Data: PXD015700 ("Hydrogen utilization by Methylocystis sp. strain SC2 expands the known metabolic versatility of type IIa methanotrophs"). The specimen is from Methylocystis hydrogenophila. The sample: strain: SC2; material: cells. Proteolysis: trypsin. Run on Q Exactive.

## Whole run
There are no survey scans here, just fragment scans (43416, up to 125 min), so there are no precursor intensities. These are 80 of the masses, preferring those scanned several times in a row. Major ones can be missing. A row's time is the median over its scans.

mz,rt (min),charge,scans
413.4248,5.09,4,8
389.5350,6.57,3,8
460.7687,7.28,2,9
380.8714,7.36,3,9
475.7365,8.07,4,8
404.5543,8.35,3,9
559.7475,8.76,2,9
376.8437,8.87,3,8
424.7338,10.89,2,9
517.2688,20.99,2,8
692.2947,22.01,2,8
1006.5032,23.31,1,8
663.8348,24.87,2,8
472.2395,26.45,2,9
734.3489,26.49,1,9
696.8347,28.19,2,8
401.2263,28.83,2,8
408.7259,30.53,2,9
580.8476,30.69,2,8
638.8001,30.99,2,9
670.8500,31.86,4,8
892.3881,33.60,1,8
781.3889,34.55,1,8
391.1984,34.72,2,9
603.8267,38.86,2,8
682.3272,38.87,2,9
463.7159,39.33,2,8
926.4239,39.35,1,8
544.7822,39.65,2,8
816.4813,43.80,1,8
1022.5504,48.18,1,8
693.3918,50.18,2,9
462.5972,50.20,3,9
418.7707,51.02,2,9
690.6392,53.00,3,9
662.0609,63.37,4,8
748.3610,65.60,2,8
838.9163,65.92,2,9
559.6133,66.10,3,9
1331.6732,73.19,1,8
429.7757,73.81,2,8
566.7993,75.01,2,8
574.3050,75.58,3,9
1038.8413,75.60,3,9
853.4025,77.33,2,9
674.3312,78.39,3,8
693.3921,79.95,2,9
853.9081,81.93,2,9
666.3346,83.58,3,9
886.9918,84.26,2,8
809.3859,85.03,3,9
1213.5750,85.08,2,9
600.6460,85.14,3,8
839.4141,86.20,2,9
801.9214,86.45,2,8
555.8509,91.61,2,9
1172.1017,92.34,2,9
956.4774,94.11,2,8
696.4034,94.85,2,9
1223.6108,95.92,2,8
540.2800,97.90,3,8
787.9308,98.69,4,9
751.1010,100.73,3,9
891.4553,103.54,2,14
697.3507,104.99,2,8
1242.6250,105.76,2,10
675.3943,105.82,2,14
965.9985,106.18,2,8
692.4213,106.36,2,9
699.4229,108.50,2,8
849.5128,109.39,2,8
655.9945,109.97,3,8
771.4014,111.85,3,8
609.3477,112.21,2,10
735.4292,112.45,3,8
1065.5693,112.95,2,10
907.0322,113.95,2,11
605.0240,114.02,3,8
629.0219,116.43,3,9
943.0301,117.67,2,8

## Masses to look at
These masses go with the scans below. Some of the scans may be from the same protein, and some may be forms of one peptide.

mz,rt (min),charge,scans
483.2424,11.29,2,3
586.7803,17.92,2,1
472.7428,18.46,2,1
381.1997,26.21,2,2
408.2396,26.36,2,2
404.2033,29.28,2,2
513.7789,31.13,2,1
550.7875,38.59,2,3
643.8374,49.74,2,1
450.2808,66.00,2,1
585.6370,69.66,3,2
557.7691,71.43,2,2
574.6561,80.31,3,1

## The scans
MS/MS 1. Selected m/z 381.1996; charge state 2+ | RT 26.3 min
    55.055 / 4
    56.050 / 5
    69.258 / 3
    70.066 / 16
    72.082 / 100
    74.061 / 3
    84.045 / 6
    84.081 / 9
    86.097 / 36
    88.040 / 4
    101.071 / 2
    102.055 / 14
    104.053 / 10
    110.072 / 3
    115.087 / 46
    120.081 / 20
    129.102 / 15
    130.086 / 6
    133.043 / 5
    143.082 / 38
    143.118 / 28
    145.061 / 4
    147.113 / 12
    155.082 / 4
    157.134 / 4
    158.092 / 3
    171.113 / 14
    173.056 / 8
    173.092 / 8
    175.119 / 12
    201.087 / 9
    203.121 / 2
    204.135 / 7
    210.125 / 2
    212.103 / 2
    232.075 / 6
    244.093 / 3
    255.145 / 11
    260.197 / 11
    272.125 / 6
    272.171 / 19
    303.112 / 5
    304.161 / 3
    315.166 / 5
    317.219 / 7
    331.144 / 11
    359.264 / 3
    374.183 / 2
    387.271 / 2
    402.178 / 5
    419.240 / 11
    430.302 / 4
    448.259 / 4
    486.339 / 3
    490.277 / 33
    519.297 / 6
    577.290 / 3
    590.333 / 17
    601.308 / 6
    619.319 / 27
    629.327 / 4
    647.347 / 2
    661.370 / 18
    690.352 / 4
Annotation: y1 = 175.12 | y2 = 272.17 | y3 = 419.24 | y4 = 490.28 | y5 = 619.32 | y6 = 690.35 | b2 = 143.08 | b3 = 272.13 | y1-NH3 = 158.09 | y2-NH3 = 255.15 | y5-H2O = 601.31 | a2 = 115.09 | immonium P = 70.07 | immonium E-H2O = 84.05 | immonium E = 102.06 | immonium F = 120.08
First choice: AAEAFPR
Confidence in the match: secure
Close rivals: nothing close
Protein: Bacteriophage N4 adsorption protein A (F7D13_05870, A0ABX6EQU7, Methylocystis rosea)
Apparently also in the isolation window: VAC(+57.02)AVLK, 2+, precursor 380.72. Ions: y1 = 147.11 | b2 = 171.11 | y2 = 260.20 | b3 = 331.14 | y3 = 359.26 | b4 = 402.18 | y4 = 430.30 | y5 = 590.33 | y6 = 661.37

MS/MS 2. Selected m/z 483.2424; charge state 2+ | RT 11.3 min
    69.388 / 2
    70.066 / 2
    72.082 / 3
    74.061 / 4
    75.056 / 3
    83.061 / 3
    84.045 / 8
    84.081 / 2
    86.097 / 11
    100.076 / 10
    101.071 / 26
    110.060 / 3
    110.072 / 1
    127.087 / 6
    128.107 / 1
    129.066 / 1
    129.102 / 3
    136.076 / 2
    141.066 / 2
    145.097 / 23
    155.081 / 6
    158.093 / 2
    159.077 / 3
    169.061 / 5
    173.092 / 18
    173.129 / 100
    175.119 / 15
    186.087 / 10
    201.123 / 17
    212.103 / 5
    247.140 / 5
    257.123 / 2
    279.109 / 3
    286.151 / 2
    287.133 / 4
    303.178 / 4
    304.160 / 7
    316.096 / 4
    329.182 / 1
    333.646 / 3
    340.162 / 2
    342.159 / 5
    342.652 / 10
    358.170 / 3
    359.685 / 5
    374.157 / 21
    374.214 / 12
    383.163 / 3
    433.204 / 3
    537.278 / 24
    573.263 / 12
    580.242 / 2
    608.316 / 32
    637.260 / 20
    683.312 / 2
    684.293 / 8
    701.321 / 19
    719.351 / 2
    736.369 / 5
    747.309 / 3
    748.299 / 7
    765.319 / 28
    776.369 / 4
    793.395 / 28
Annotation: y1 = 175.12 | y2 = 303.18 | y3 = 374.21 | y4 = 537.28 | y5 = 608.32 | y6 = 736.37 | y7 = 793.40 | b2 = 173.09 | b4 = 358.17 | y1-NH3 = 158.09 | y2-NH3 = 286.15 | y6-NH3 = 719.35 | y7-NH3 = 776.37 | b2-H2O = 155.08 | b3-H2O = 212.10 | b4-H2O = 340.16 | a2 = 145.10 | int. GQA = 257.12 | int. TGQ = 287.13 | immonium T = 74.06 | immonium Q-NH3 = 84.05 | immonium Q = 101.07 | immonium Y = 136.08
First choice: ATGQAYAQR
Confidence in the match: secure
Close rivals: nothing close
Protein: Bacteriophage N4 adsorption protein A (F7D13_05870, A0ABX6EQU7, Methylocystis rosea)

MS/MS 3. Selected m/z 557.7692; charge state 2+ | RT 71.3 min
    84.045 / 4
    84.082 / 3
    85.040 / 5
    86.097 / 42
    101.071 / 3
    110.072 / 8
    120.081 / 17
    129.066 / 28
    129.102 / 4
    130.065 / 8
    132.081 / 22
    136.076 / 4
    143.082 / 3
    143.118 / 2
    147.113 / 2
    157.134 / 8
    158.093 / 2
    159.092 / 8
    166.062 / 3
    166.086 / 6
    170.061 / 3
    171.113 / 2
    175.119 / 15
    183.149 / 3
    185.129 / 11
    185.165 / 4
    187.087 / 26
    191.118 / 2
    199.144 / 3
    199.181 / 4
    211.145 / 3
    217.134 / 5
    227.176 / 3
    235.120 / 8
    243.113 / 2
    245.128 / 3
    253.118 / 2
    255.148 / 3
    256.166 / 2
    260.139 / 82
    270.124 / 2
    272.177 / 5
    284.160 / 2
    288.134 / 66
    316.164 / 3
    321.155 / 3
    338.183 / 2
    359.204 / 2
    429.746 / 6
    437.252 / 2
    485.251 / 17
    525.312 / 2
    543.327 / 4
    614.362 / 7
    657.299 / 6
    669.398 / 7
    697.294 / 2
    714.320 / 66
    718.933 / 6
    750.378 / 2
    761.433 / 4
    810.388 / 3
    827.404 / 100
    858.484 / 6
Annotation: y1 = 175.12 | y2 = 338.18 | y3 = 485.25 | y5 = 657.30 | y6 = 714.32 | y7 = 827.40 | b2 = 288.13 | y1-NH3 = 158.09 | y2-NH3 = 321.16 | y6-NH3 = 697.29 | b2-H2O = 270.12 | a2 = 260.14 | int. LG-CO = 143.12 | int. LG = 171.11 | immonium L/I = 86.10 | immonium F = 120.08 | immonium Y = 136.08 | immonium W = 159.09
First choice: TWLGGDFYR
Confidence in the match: secure
Close rivals: nothing close
Protein: Bacteriophage N4 adsorption protein A (F7D13_05870, A0ABX6EQU7, Methylocystis rosea)

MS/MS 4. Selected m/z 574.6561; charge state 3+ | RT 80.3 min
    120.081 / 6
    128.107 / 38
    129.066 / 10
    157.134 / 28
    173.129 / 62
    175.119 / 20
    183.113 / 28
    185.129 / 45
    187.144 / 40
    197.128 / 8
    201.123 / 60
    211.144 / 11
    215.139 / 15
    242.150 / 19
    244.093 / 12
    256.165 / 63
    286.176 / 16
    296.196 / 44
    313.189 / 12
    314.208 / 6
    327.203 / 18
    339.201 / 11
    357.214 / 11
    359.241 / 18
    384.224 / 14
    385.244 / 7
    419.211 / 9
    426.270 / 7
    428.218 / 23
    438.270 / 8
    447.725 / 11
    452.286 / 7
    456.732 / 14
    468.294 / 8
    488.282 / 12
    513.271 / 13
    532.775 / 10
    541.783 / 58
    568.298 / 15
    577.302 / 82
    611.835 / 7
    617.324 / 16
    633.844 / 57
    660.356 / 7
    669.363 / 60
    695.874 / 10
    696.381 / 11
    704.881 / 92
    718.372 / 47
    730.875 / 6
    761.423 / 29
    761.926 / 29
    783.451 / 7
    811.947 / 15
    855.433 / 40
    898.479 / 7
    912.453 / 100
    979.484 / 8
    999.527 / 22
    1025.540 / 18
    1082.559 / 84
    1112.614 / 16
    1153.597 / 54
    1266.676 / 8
Annotation: nothing assigned
First choice: no peptide assigned

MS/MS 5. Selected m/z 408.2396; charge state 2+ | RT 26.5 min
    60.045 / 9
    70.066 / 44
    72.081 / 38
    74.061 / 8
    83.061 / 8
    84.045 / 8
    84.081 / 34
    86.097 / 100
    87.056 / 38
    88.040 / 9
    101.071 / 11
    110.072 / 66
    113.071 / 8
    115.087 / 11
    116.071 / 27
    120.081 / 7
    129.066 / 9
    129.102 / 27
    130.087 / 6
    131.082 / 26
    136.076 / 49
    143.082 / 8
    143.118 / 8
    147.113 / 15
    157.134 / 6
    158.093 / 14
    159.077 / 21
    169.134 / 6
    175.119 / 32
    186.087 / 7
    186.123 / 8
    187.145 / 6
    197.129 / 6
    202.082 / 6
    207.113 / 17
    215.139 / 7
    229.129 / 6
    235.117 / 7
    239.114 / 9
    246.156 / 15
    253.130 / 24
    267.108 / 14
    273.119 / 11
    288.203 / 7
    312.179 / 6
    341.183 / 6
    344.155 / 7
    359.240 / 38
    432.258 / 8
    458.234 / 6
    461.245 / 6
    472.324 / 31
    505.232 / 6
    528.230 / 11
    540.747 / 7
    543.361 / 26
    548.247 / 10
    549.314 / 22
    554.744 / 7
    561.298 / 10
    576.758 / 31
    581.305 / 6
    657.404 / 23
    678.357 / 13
Annotation: y1 = 175.12 | y2 = 246.16 | y3 = 359.24 | y4 = 472.32 | y5 = 543.36 | y6 = 657.40 | b2 = 159.08 | b3 = 273.12 | b4 = 344.16 | y1-NH3 = 158.09 | y2-NH3 = 229.13 | a2 = 131.08 | immonium S = 60.05 | immonium L/I = 86.10 | immonium N = 87.06
First choice: ASNALIAR
Confidence in the match: secure
Close rivals: nothing close
Protein: Bacteriophage N4 adsorption protein A (F7D13_05870, A0ABX6EQU7, Methylocystis rosea)

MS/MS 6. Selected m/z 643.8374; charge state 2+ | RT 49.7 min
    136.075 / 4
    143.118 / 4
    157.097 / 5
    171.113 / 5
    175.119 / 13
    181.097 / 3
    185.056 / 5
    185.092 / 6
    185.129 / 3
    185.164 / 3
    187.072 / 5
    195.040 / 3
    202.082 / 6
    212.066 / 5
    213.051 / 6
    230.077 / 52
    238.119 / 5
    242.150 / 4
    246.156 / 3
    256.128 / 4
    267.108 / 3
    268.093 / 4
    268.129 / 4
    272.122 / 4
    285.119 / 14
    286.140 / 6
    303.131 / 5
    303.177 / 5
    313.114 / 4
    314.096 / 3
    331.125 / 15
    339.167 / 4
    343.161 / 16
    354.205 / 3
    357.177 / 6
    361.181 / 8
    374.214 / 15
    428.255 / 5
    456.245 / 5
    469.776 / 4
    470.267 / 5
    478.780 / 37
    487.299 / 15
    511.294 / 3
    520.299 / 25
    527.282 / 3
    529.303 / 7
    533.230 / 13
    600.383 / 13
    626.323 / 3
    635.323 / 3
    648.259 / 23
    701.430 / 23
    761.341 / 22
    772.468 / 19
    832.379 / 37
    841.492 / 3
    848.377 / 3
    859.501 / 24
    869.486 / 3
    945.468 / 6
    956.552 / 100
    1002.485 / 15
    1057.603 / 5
Annotation: y1 = 175.12 | y2 = 303.18 | y3 = 374.21 | y4 = 487.30 | y5 = 600.38 | y6 = 701.43 | y7 = 772.47 | y8 = 859.50 | y9 = 956.55 | y9^2+ = 478.78 | y10 = 1057.60 | y10^2+ = 529.30 | b2 = 230.08 | b3 = 331.13 | y4-NH3 = 470.27 | y8-H2O = 841.49 | y9-H2O^2+ = 469.78 | y10-H2O^2+ = 520.30 | b2-H2O = 212.07 | b2-NH3 = 213.05 | b3-H2O = 313.11 | b3-NH3 = 314.10 | a2 = 202.08 | a3 = 303.13 | p-NH3^2+ = 635.32 | int. PS-CO = 157.10 | int. PS = 185.09 | int. LA = 185.13 | int. PSA-H2O = 238.12 | int. PSA = 256.13 | int. TPSA = 357.18
First choice: DNTPSATLLAQR
Confidence in the match: secure
Close rivals: nothing close
Protein: a variant or close relative of Bacteriophage N4 adsorption protein A (F7D13_05870, A0ABX6EQU7, Methylocystis rosea)
Apparently also in the isolation window: ADVGIALDGDADR, 2+, precursor 644.31. Ions: b2 = 187.07 | b3 = 286.14 | b4 = 343.16 | y3 = 361.18 | b5 = 456.25 | b6 = 527.28 | y5 = 533.23 | y6 = 648.26 | y7 = 761.34 | y8 = 832.38 | y9 = 945.47 | y10 = 1002.49

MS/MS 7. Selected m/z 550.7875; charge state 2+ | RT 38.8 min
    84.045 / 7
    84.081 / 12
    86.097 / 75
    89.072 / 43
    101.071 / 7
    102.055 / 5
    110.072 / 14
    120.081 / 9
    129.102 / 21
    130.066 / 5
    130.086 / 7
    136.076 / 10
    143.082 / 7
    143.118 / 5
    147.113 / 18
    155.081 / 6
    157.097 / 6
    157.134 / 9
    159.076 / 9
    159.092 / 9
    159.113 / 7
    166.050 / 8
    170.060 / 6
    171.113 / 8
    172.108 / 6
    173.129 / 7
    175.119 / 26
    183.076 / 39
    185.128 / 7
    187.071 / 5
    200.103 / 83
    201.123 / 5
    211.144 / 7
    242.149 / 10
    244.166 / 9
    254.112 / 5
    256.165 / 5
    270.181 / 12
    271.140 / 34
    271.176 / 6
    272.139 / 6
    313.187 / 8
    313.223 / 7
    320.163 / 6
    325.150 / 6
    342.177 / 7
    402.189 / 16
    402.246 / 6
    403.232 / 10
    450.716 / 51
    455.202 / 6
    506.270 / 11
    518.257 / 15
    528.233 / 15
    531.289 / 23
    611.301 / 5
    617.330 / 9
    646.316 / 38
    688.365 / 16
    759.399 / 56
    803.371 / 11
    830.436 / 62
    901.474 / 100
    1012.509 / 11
Annotation: y1 = 175.12 | y3 = 402.25 | y4 = 531.29 | y5 = 646.32 | y6 = 759.40 | y7 = 830.44 | y8 = 901.47 | b2 = 200.10 | b3 = 271.14 | b4 = 342.18 | y9-NH3 = 1012.51 | y9-H2O^2+ = 506.27 | b2-NH3 = 183.08 | b3-NH3 = 254.11 | b4-NH3 = 325.15 | a2 = 172.11 | int. AA = 143.08 | int. AL-CO = 157.13 | int. AL = 185.13 | int. AAL = 256.17 | immonium E-H2O = 84.05 | immonium L/I = 86.10 | immonium Q = 101.07 | immonium E = 102.06
First choice: AQAALDELNR
Confidence in the match: secure
Close rivals: nothing close
Protein: Bacteriophage N4 adsorption protein A (F7D13_05870, A0ABX6EQU7, Methylocystis rosea)

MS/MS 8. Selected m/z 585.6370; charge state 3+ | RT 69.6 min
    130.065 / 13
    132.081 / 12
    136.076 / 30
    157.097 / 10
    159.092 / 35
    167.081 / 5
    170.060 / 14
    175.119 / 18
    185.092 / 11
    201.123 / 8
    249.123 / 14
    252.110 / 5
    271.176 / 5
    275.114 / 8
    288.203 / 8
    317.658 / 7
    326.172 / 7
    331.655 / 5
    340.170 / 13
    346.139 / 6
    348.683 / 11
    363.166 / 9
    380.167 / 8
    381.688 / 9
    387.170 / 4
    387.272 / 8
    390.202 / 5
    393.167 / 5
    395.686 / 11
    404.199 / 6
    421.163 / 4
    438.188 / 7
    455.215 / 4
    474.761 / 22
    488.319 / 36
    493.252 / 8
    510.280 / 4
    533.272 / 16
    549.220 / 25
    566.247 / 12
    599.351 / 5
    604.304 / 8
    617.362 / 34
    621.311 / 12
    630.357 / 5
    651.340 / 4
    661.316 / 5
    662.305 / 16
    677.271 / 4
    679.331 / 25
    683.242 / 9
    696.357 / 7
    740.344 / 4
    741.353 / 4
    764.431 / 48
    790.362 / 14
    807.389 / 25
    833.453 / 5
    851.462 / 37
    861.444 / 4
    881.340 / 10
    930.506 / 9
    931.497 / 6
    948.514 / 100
Annotation: y1 = 175.12 | y2 = 288.20 | y3 = 387.27 | y4 = 488.32 | y5 = 617.36 | y6 = 764.43 | y7 = 851.46 | y8 = 948.51 | y8^2+ = 474.76 | b4 = 438.19 | b5 = 566.25 | b6 = 679.33 | b6^2+ = 340.17 | b7 = 807.39 | b7^2+ = 404.20 | y2-NH3 = 271.18 | y5-H2O = 599.35 | y7-H2O = 833.45 | y8-H2O = 930.51 | y8-NH3 = 931.50 | b5-NH3 = 549.22 | b5-NH3^2+ = 275.11 | b6-H2O = 661.32 | b6-NH3 = 662.31 | b6-NH3^2+ = 331.66 | b7-NH3 = 790.36 | b7-NH3^2+ = 395.69 | a6 = 651.34 | int. PS-CO = 157.10 | int. PS-H2O = 167.08 | int. PS = 185.09 | int. TV = 201.12 | int. GGH = 252.11 | int. GGHQ = 380.17 | immonium W = 159.09
First choice: WGGHQLQPSFETVIR
Confidence in the match: secure
Close rivals: nothing close
Protein: Bacteriophage N4 adsorption protein A (F7D13_05870, A0ABX6EQU7, Methylocystis rosea)

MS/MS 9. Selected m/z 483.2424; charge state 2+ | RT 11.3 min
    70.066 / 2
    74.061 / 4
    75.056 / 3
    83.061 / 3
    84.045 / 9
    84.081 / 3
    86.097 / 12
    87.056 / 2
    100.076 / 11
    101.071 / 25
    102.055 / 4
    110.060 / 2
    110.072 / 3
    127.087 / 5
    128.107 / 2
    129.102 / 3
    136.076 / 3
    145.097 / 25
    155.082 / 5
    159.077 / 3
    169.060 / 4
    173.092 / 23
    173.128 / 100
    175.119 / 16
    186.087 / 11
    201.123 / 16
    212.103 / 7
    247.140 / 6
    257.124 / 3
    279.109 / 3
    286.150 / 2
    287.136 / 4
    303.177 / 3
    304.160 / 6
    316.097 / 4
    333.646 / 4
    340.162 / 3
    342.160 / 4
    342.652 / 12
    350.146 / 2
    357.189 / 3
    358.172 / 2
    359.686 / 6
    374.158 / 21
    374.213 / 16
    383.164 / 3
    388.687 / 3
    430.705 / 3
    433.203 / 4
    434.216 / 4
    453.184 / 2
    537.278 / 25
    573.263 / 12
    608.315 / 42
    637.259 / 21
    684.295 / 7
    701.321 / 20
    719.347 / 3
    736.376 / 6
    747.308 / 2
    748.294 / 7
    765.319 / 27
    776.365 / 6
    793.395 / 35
Same precursor as scan 2 and at about the same time. Recurring here: that scan's b4, y1, y2, y3, y4, y5, y6 and y7.
Annotation: y1 = 175.12 | y2 = 303.18 | y3 = 374.21 | y4 = 537.28 | y5 = 608.32 | y6 = 736.38 | y7 = 793.40 | b2 = 173.09 | b4 = 358.17 | y2-NH3 = 286.15 | y3-NH3 = 357.19 | y6-NH3 = 719.35 | y7-NH3 = 776.37 | y7-NH3^2+ = 388.69 | b2-H2O = 155.08 | b3-H2O = 212.10 | b4-H2O = 340.16 | a2 = 145.10 | int. GQA = 257.12 | int. TGQ = 287.14 | immonium T = 74.06 | immonium Q-NH3 = 84.05 | immonium Q = 101.07 | immonium Y = 136.08
First choice: ATGQAYAQR
Confidence in the match: secure
Close rivals: nothing close
Protein: Bacteriophage N4 adsorption protein A (F7D13_05870, A0ABX6EQU7, Methylocystis rosea)

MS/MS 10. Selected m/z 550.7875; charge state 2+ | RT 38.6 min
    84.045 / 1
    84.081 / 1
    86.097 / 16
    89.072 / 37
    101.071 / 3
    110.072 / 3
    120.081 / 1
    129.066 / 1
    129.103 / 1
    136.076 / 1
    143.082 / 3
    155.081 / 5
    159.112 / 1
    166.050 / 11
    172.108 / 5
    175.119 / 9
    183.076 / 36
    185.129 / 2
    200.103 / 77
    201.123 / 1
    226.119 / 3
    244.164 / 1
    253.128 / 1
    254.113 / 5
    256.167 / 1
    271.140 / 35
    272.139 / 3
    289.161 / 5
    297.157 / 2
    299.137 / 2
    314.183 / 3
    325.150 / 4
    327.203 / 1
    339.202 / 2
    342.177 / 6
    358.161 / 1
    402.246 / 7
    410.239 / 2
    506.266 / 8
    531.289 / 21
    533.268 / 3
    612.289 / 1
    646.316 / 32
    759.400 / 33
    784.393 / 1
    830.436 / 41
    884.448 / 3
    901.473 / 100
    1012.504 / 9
Same precursor as scan 7 and at about the same time. Recurring here: that scan's b4, y1, y3, y4, y5, y6, y7 and y8.
Annotation: y1 = 175.12 | y2 = 289.16 | y3 = 402.25 | y4 = 531.29 | y5 = 646.32 | y6 = 759.40 | y7 = 830.44 | y8 = 901.47 | b2 = 200.10 | b3 = 271.14 | b4 = 342.18 | y2-NH3 = 272.14 | y8-NH3 = 884.45 | y9-NH3 = 1012.50 | y9-H2O^2+ = 506.27 | b2-NH3 = 183.08 | b3-H2O = 253.13 | b3-NH3 = 254.11 | b4-NH3 = 325.15 | a2 = 172.11 | a4 = 314.18 | int. AA = 143.08 | int. AL = 185.13 | int. AAL = 256.17 | int. LDE = 358.16 | immonium E-H2O = 84.05 | immonium L/I = 86.10 | immonium Q = 101.07
First choice: AQAALDELNR
Confidence in the match: secure
Close rivals: nothing close
Protein: Bacteriophage N4 adsorption protein A (F7D13_05870, A0ABX6EQU7, Methylocystis rosea)

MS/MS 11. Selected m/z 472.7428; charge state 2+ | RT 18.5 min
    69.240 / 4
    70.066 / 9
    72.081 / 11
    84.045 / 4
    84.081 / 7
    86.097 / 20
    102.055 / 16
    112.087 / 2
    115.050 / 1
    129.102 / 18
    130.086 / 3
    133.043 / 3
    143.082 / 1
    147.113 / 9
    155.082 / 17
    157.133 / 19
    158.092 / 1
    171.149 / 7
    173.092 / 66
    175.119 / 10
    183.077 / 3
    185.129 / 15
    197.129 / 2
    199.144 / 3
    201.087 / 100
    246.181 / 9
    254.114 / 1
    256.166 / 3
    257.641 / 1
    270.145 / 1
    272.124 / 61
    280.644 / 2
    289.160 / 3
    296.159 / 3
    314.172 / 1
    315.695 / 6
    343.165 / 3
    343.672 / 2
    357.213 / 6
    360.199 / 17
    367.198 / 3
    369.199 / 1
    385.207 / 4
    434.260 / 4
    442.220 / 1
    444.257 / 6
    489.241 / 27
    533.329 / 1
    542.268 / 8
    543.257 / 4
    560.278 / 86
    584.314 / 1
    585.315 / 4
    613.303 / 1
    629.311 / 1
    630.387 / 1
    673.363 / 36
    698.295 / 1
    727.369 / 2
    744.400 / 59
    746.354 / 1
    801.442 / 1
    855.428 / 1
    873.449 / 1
Annotation: y1 = 175.12 | y2 = 289.16 | y3 = 360.20 | y4 = 489.24 | y5 = 560.28 | y5^2+ = 280.64 | y6 = 673.36 | y7 = 744.40 | y8 = 873.45 | b2 = 201.09 | b3 = 272.12 | b4 = 385.21 | y1-NH3 = 158.09 | y5-H2O = 542.27 | y5-NH3 = 543.26 | y7-NH3 = 727.37 | y8-H2O = 855.43 | b2-H2O = 183.08 | b3-H2O = 254.11 | b4-H2O = 367.20 | a2 = 173.09 | a4 = 357.21 | int. AL-CO = 157.13 | int. AL = 185.13 | int. ALA = 256.17 | int. EAL-H2O = 296.16 | int. EAL = 314.17 | immonium E-H2O = 84.05 | immonium L/I = 86.10 | immonium E = 102.06 | immonium R-NH3 = 112.09
First choice: AEALAEANR
Confidence in the match: secure
Close rivals: nothing close
Protein: Bacteriophage N4 adsorption protein A (F7D13_05870, A0ABX6EQU7, Methylocystis rosea)

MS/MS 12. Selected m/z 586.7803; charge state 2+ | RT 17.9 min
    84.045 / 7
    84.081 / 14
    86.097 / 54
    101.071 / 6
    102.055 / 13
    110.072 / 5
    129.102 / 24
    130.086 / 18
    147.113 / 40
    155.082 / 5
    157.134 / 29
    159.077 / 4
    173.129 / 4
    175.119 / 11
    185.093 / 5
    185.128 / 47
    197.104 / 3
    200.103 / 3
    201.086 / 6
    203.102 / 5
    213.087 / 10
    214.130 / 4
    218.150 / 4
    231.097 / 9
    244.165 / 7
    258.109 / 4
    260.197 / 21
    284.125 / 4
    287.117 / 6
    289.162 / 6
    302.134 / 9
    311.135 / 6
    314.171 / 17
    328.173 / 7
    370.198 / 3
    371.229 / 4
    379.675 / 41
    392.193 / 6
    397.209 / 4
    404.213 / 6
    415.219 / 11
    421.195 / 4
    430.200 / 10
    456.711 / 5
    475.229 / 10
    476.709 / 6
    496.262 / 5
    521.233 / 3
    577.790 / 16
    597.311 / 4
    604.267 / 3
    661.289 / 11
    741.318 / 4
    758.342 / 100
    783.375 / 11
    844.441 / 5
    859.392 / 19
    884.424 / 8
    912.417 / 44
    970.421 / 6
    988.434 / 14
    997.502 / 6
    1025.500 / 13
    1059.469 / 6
Annotation: y1 = 175.12 | y2 = 289.16 | y4 = 475.23 | y5 = 604.27 | y6 = 661.29 | y7 = 758.34 | y7^2+ = 379.68 | y8 = 859.39 | y8^2+ = 430.20 | y9 = 988.43 | y10 = 1059.47 | b2 = 185.13 | b3 = 314.17 | b4 = 415.22 | y7-NH3 = 741.32 | y8-H2O^2+ = 421.20 | y9-H2O = 970.42 | y10-H2O^2+ = 521.23 | b4-H2O = 397.21 | a2 = 157.13 | int. PG = 155.08 | int. AE = 201.09 | int. ET-CO = 203.10 | int. ET-H2O = 213.09 | int. ET = 231.10 | int. PGE = 284.13 | int. AET = 302.13 | immonium E-H2O = 84.05 | immonium L/I = 86.10 | immonium E = 102.06
First choice: LAETPGEGENR
Confidence in the match: secure
Close rivals: nothing close
Protein: CocE/NonD family hydrolase (EHO51_07595, A0A3G8M611, Methylocystis rosea)
Apparently also in the isolation window: GRNPATGEEIK, 2+, precursor 586.30. Ions: y1 = 147.11 | b2 = 214.13 | y2 = 260.20 | b3 = 328.17 | b5 = 496.26 | b6 = 597.31 | b8 = 783.38 | y8 = 844.44 | b9 = 912.42 | b10 = 1025.50

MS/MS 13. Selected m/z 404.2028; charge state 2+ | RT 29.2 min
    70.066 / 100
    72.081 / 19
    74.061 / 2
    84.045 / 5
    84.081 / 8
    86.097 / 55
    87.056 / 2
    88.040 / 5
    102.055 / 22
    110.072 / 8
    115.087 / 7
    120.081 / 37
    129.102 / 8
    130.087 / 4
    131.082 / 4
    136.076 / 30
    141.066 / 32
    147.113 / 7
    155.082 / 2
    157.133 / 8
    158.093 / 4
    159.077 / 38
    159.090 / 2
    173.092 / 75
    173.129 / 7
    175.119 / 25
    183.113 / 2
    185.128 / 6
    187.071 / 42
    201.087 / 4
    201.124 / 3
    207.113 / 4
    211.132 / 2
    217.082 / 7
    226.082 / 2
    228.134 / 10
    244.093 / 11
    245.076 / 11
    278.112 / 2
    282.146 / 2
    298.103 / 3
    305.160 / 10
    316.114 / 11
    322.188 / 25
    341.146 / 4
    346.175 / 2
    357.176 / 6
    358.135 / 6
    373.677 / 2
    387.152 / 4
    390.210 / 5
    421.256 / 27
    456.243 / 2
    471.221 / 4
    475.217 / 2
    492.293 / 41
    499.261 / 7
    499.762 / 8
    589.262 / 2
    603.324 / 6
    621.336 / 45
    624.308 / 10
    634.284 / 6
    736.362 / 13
Annotation: y1 = 175.12 | y2 = 322.19 | y3 = 421.26 | y4 = 492.29 | y5 = 621.34 | y6 = 736.36 | b2 = 187.07 | b3 = 316.11 | b4 = 387.15 | y1-NH3 = 158.09 | y2-NH3 = 305.16 | y5-H2O = 603.32 | b3-H2O = 298.10 | a2 = 159.08 | int. EA-CO = 173.09 | int. EA = 201.09 | int. DE-CO = 217.08 | int. DE = 245.08 | immonium V = 72.08 | immonium E-H2O = 84.05 | immonium D = 88.04 | immonium E = 102.06 | immonium F = 120.08
First choice: ADEAVFR
Confidence in the match: secure
Close rivals: nothing close
Protein: Bacteriophage N4 adsorption protein A (F7D13_05870, A0ABX6EQU7, Methylocystis rosea)

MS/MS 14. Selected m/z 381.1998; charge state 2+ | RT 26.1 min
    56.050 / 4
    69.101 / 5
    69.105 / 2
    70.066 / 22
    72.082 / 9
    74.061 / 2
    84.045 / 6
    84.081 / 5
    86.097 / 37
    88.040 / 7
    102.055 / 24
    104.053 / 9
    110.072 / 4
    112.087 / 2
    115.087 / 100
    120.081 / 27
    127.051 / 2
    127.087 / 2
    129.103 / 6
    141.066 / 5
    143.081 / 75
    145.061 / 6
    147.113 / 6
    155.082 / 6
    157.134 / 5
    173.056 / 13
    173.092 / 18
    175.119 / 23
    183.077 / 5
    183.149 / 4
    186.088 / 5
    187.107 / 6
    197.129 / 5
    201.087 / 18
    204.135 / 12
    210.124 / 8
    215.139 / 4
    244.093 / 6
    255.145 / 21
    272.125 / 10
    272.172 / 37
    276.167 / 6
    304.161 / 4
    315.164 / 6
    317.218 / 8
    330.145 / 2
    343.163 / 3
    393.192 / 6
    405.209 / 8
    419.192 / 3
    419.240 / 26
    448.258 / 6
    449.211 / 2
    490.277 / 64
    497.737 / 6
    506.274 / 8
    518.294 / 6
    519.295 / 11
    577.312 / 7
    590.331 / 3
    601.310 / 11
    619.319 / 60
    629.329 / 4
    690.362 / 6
The same precursor as scan 1 and at about the same time. Recurring here: scan 1's b2, b3, y1, y2, y3, y4, y5 and y6.
Annotation: y1 = 175.12 | y2 = 272.17 | y3 = 419.24 | y4 = 490.28 | y5 = 619.32 | y6 = 690.36 | b2 = 143.08 | b3 = 272.13 | b4 = 343.16 | y2-NH3 = 255.15 | y5-H2O = 601.31 | a2 = 115.09 | a4 = 315.16 | int. AE-CO = 173.09 | int. AE-H2O = 183.08 | int. AE = 201.09 | int. AEAF = 419.19 | immonium P = 70.07 | immonium E-H2O = 84.05 | immonium E = 102.06 | immonium R-NH3 = 112.09 | immonium F = 120.08
First choice: AAEAFPR
Confidence in the match: secure
Close rivals: nothing close
Protein: Bacteriophage N4 adsorption protein A (F7D13_05870, A0ABX6EQU7, Methylocystis rosea)

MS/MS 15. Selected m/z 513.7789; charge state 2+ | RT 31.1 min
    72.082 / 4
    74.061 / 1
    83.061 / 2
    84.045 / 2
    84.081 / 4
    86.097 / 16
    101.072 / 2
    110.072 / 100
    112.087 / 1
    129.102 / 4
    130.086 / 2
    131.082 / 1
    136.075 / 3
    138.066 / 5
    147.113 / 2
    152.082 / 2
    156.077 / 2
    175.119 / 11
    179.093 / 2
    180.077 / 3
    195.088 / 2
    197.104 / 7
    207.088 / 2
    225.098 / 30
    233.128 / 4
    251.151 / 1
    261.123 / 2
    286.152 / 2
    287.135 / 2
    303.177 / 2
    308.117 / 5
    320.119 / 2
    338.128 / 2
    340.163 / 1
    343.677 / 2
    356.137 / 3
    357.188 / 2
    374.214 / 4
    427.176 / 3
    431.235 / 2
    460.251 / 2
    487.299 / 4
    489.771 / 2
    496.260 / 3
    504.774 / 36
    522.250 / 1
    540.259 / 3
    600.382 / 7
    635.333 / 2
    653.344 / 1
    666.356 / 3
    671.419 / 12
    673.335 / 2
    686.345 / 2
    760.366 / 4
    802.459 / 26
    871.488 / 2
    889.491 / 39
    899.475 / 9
Annotation: y1 = 175.12 | y2 = 303.18 | y3 = 374.21 | y4 = 487.30 | y5 = 600.38 | y6 = 671.42 | y7 = 802.46 | y8 = 889.49 | b2 = 225.10 | b3 = 356.14 | b4 = 427.18 | b5 = 540.26 | b6 = 653.34 | y2-NH3 = 286.15 | y3-NH3 = 357.19 | y8-H2O = 871.49 | b2-H2O = 207.09 | b3-H2O = 338.13 | b5-H2O = 522.25 | b6-H2O = 635.33 | a2 = 197.10 | p-H2O^2+ = 504.77 | immonium Q-NH3 = 84.05 | immonium L/I = 86.10 | immonium Q = 101.07 | immonium H = 110.07 | immonium R-NH3 = 112.09
First choice: HSMALIAQR
Confidence in the match: secure
Close rivals: nothing close
Protein: Bacteriophage N4 adsorption protein A (F7D13_05870, A0ABX6EQU7, Methylocystis rosea)

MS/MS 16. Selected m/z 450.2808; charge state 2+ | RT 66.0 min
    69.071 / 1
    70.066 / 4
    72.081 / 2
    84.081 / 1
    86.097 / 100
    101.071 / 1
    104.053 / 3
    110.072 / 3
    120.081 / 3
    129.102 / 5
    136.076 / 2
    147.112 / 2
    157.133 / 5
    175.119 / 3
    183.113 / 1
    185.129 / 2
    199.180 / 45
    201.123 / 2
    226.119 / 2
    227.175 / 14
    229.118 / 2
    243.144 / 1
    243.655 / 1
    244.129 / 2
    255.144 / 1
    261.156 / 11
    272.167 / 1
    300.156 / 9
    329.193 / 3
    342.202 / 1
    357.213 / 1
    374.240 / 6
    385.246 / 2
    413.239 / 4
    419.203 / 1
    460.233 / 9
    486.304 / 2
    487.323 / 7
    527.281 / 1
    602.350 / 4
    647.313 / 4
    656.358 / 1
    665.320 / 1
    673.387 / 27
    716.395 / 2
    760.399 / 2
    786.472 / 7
Annotation: y1 = 147.11 | y2 = 261.16 | y3 = 374.24 | y4 = 487.32 | y5 = 602.35 | y6 = 673.39 | y7 = 786.47 | b2 = 227.18 | b4 = 413.24 | y1-H2O = 129.10 | y2-H2O = 243.14 | y2-NH3 = 244.13 | y3-NH3 = 357.21 | y6-NH3 = 656.36 | a2 = 199.18 | a4 = 385.25 | int. LA-CO = 157.13 | int. LA = 185.13 | int. DI-CO = 201.12 | int. DI = 229.12 | int. LAD = 300.16 | int. DIL = 342.20 | immonium K-NH3 = 84.08 | immonium L/I = 86.10
First choice: LLADILNK
Confidence in the match: secure
Close rivals: nothing close
Protein: Bacteriophage N4 adsorption protein A (F7D13_05870, A0ABX6EQU7, Methylocystis rosea)

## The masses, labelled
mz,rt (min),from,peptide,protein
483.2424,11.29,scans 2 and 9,ATGQAYAQR,Bacteriophage N4 adsorption protein A (A0ABX6EQU7)
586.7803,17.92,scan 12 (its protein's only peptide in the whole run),LAETPGEGENR,CocE/NonD family hydrolase (A0A3G8M611) (rests on one peptide)
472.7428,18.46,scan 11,AEALAEANR,Bacteriophage N4 adsorption protein A (A0ABX6EQU7)
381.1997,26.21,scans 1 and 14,AAEAFPR,Bacteriophage N4 adsorption protein A (A0ABX6EQU7)
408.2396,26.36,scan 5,ASNALIAR,Bacteriophage N4 adsorption protein A (A0ABX6EQU7)
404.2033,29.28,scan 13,ADEAVFR,Bacteriophage N4 adsorption protein A (A0ABX6EQU7)
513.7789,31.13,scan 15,HSMALIAQR,Bacteriophage N4 adsorption protein A (A0ABX6EQU7)
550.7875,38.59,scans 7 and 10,AQAALDELNR,Bacteriophage N4 adsorption protein A (A0ABX6EQU7)
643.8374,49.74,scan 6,DNTPSATLLAQR,a variant or close relative of Bacteriophage N4 adsorption protein A (A0ABX6EQU7)
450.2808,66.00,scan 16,LLADILNK,Bacteriophage N4 adsorption protein A (A0ABX6EQU7)
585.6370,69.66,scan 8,WGGHQLQPSFETVIR,Bacteriophage N4 adsorption protein A (A0ABX6EQU7)
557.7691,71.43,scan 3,TWLGGDFYR,Bacteriophage N4 adsorption protein A (A0ABX6EQU7)
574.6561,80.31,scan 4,unknown,-

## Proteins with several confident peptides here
- Scans 1, 2, 3, 5, 6, 7, 8, 9, 10, 11, 13, 14, 15 and 16: 11 peptides of Bacteriophage N4 adsorption protein A (F7D13_05870, A0ABX6EQU7, Methylocystis rosea) or of its close relatives.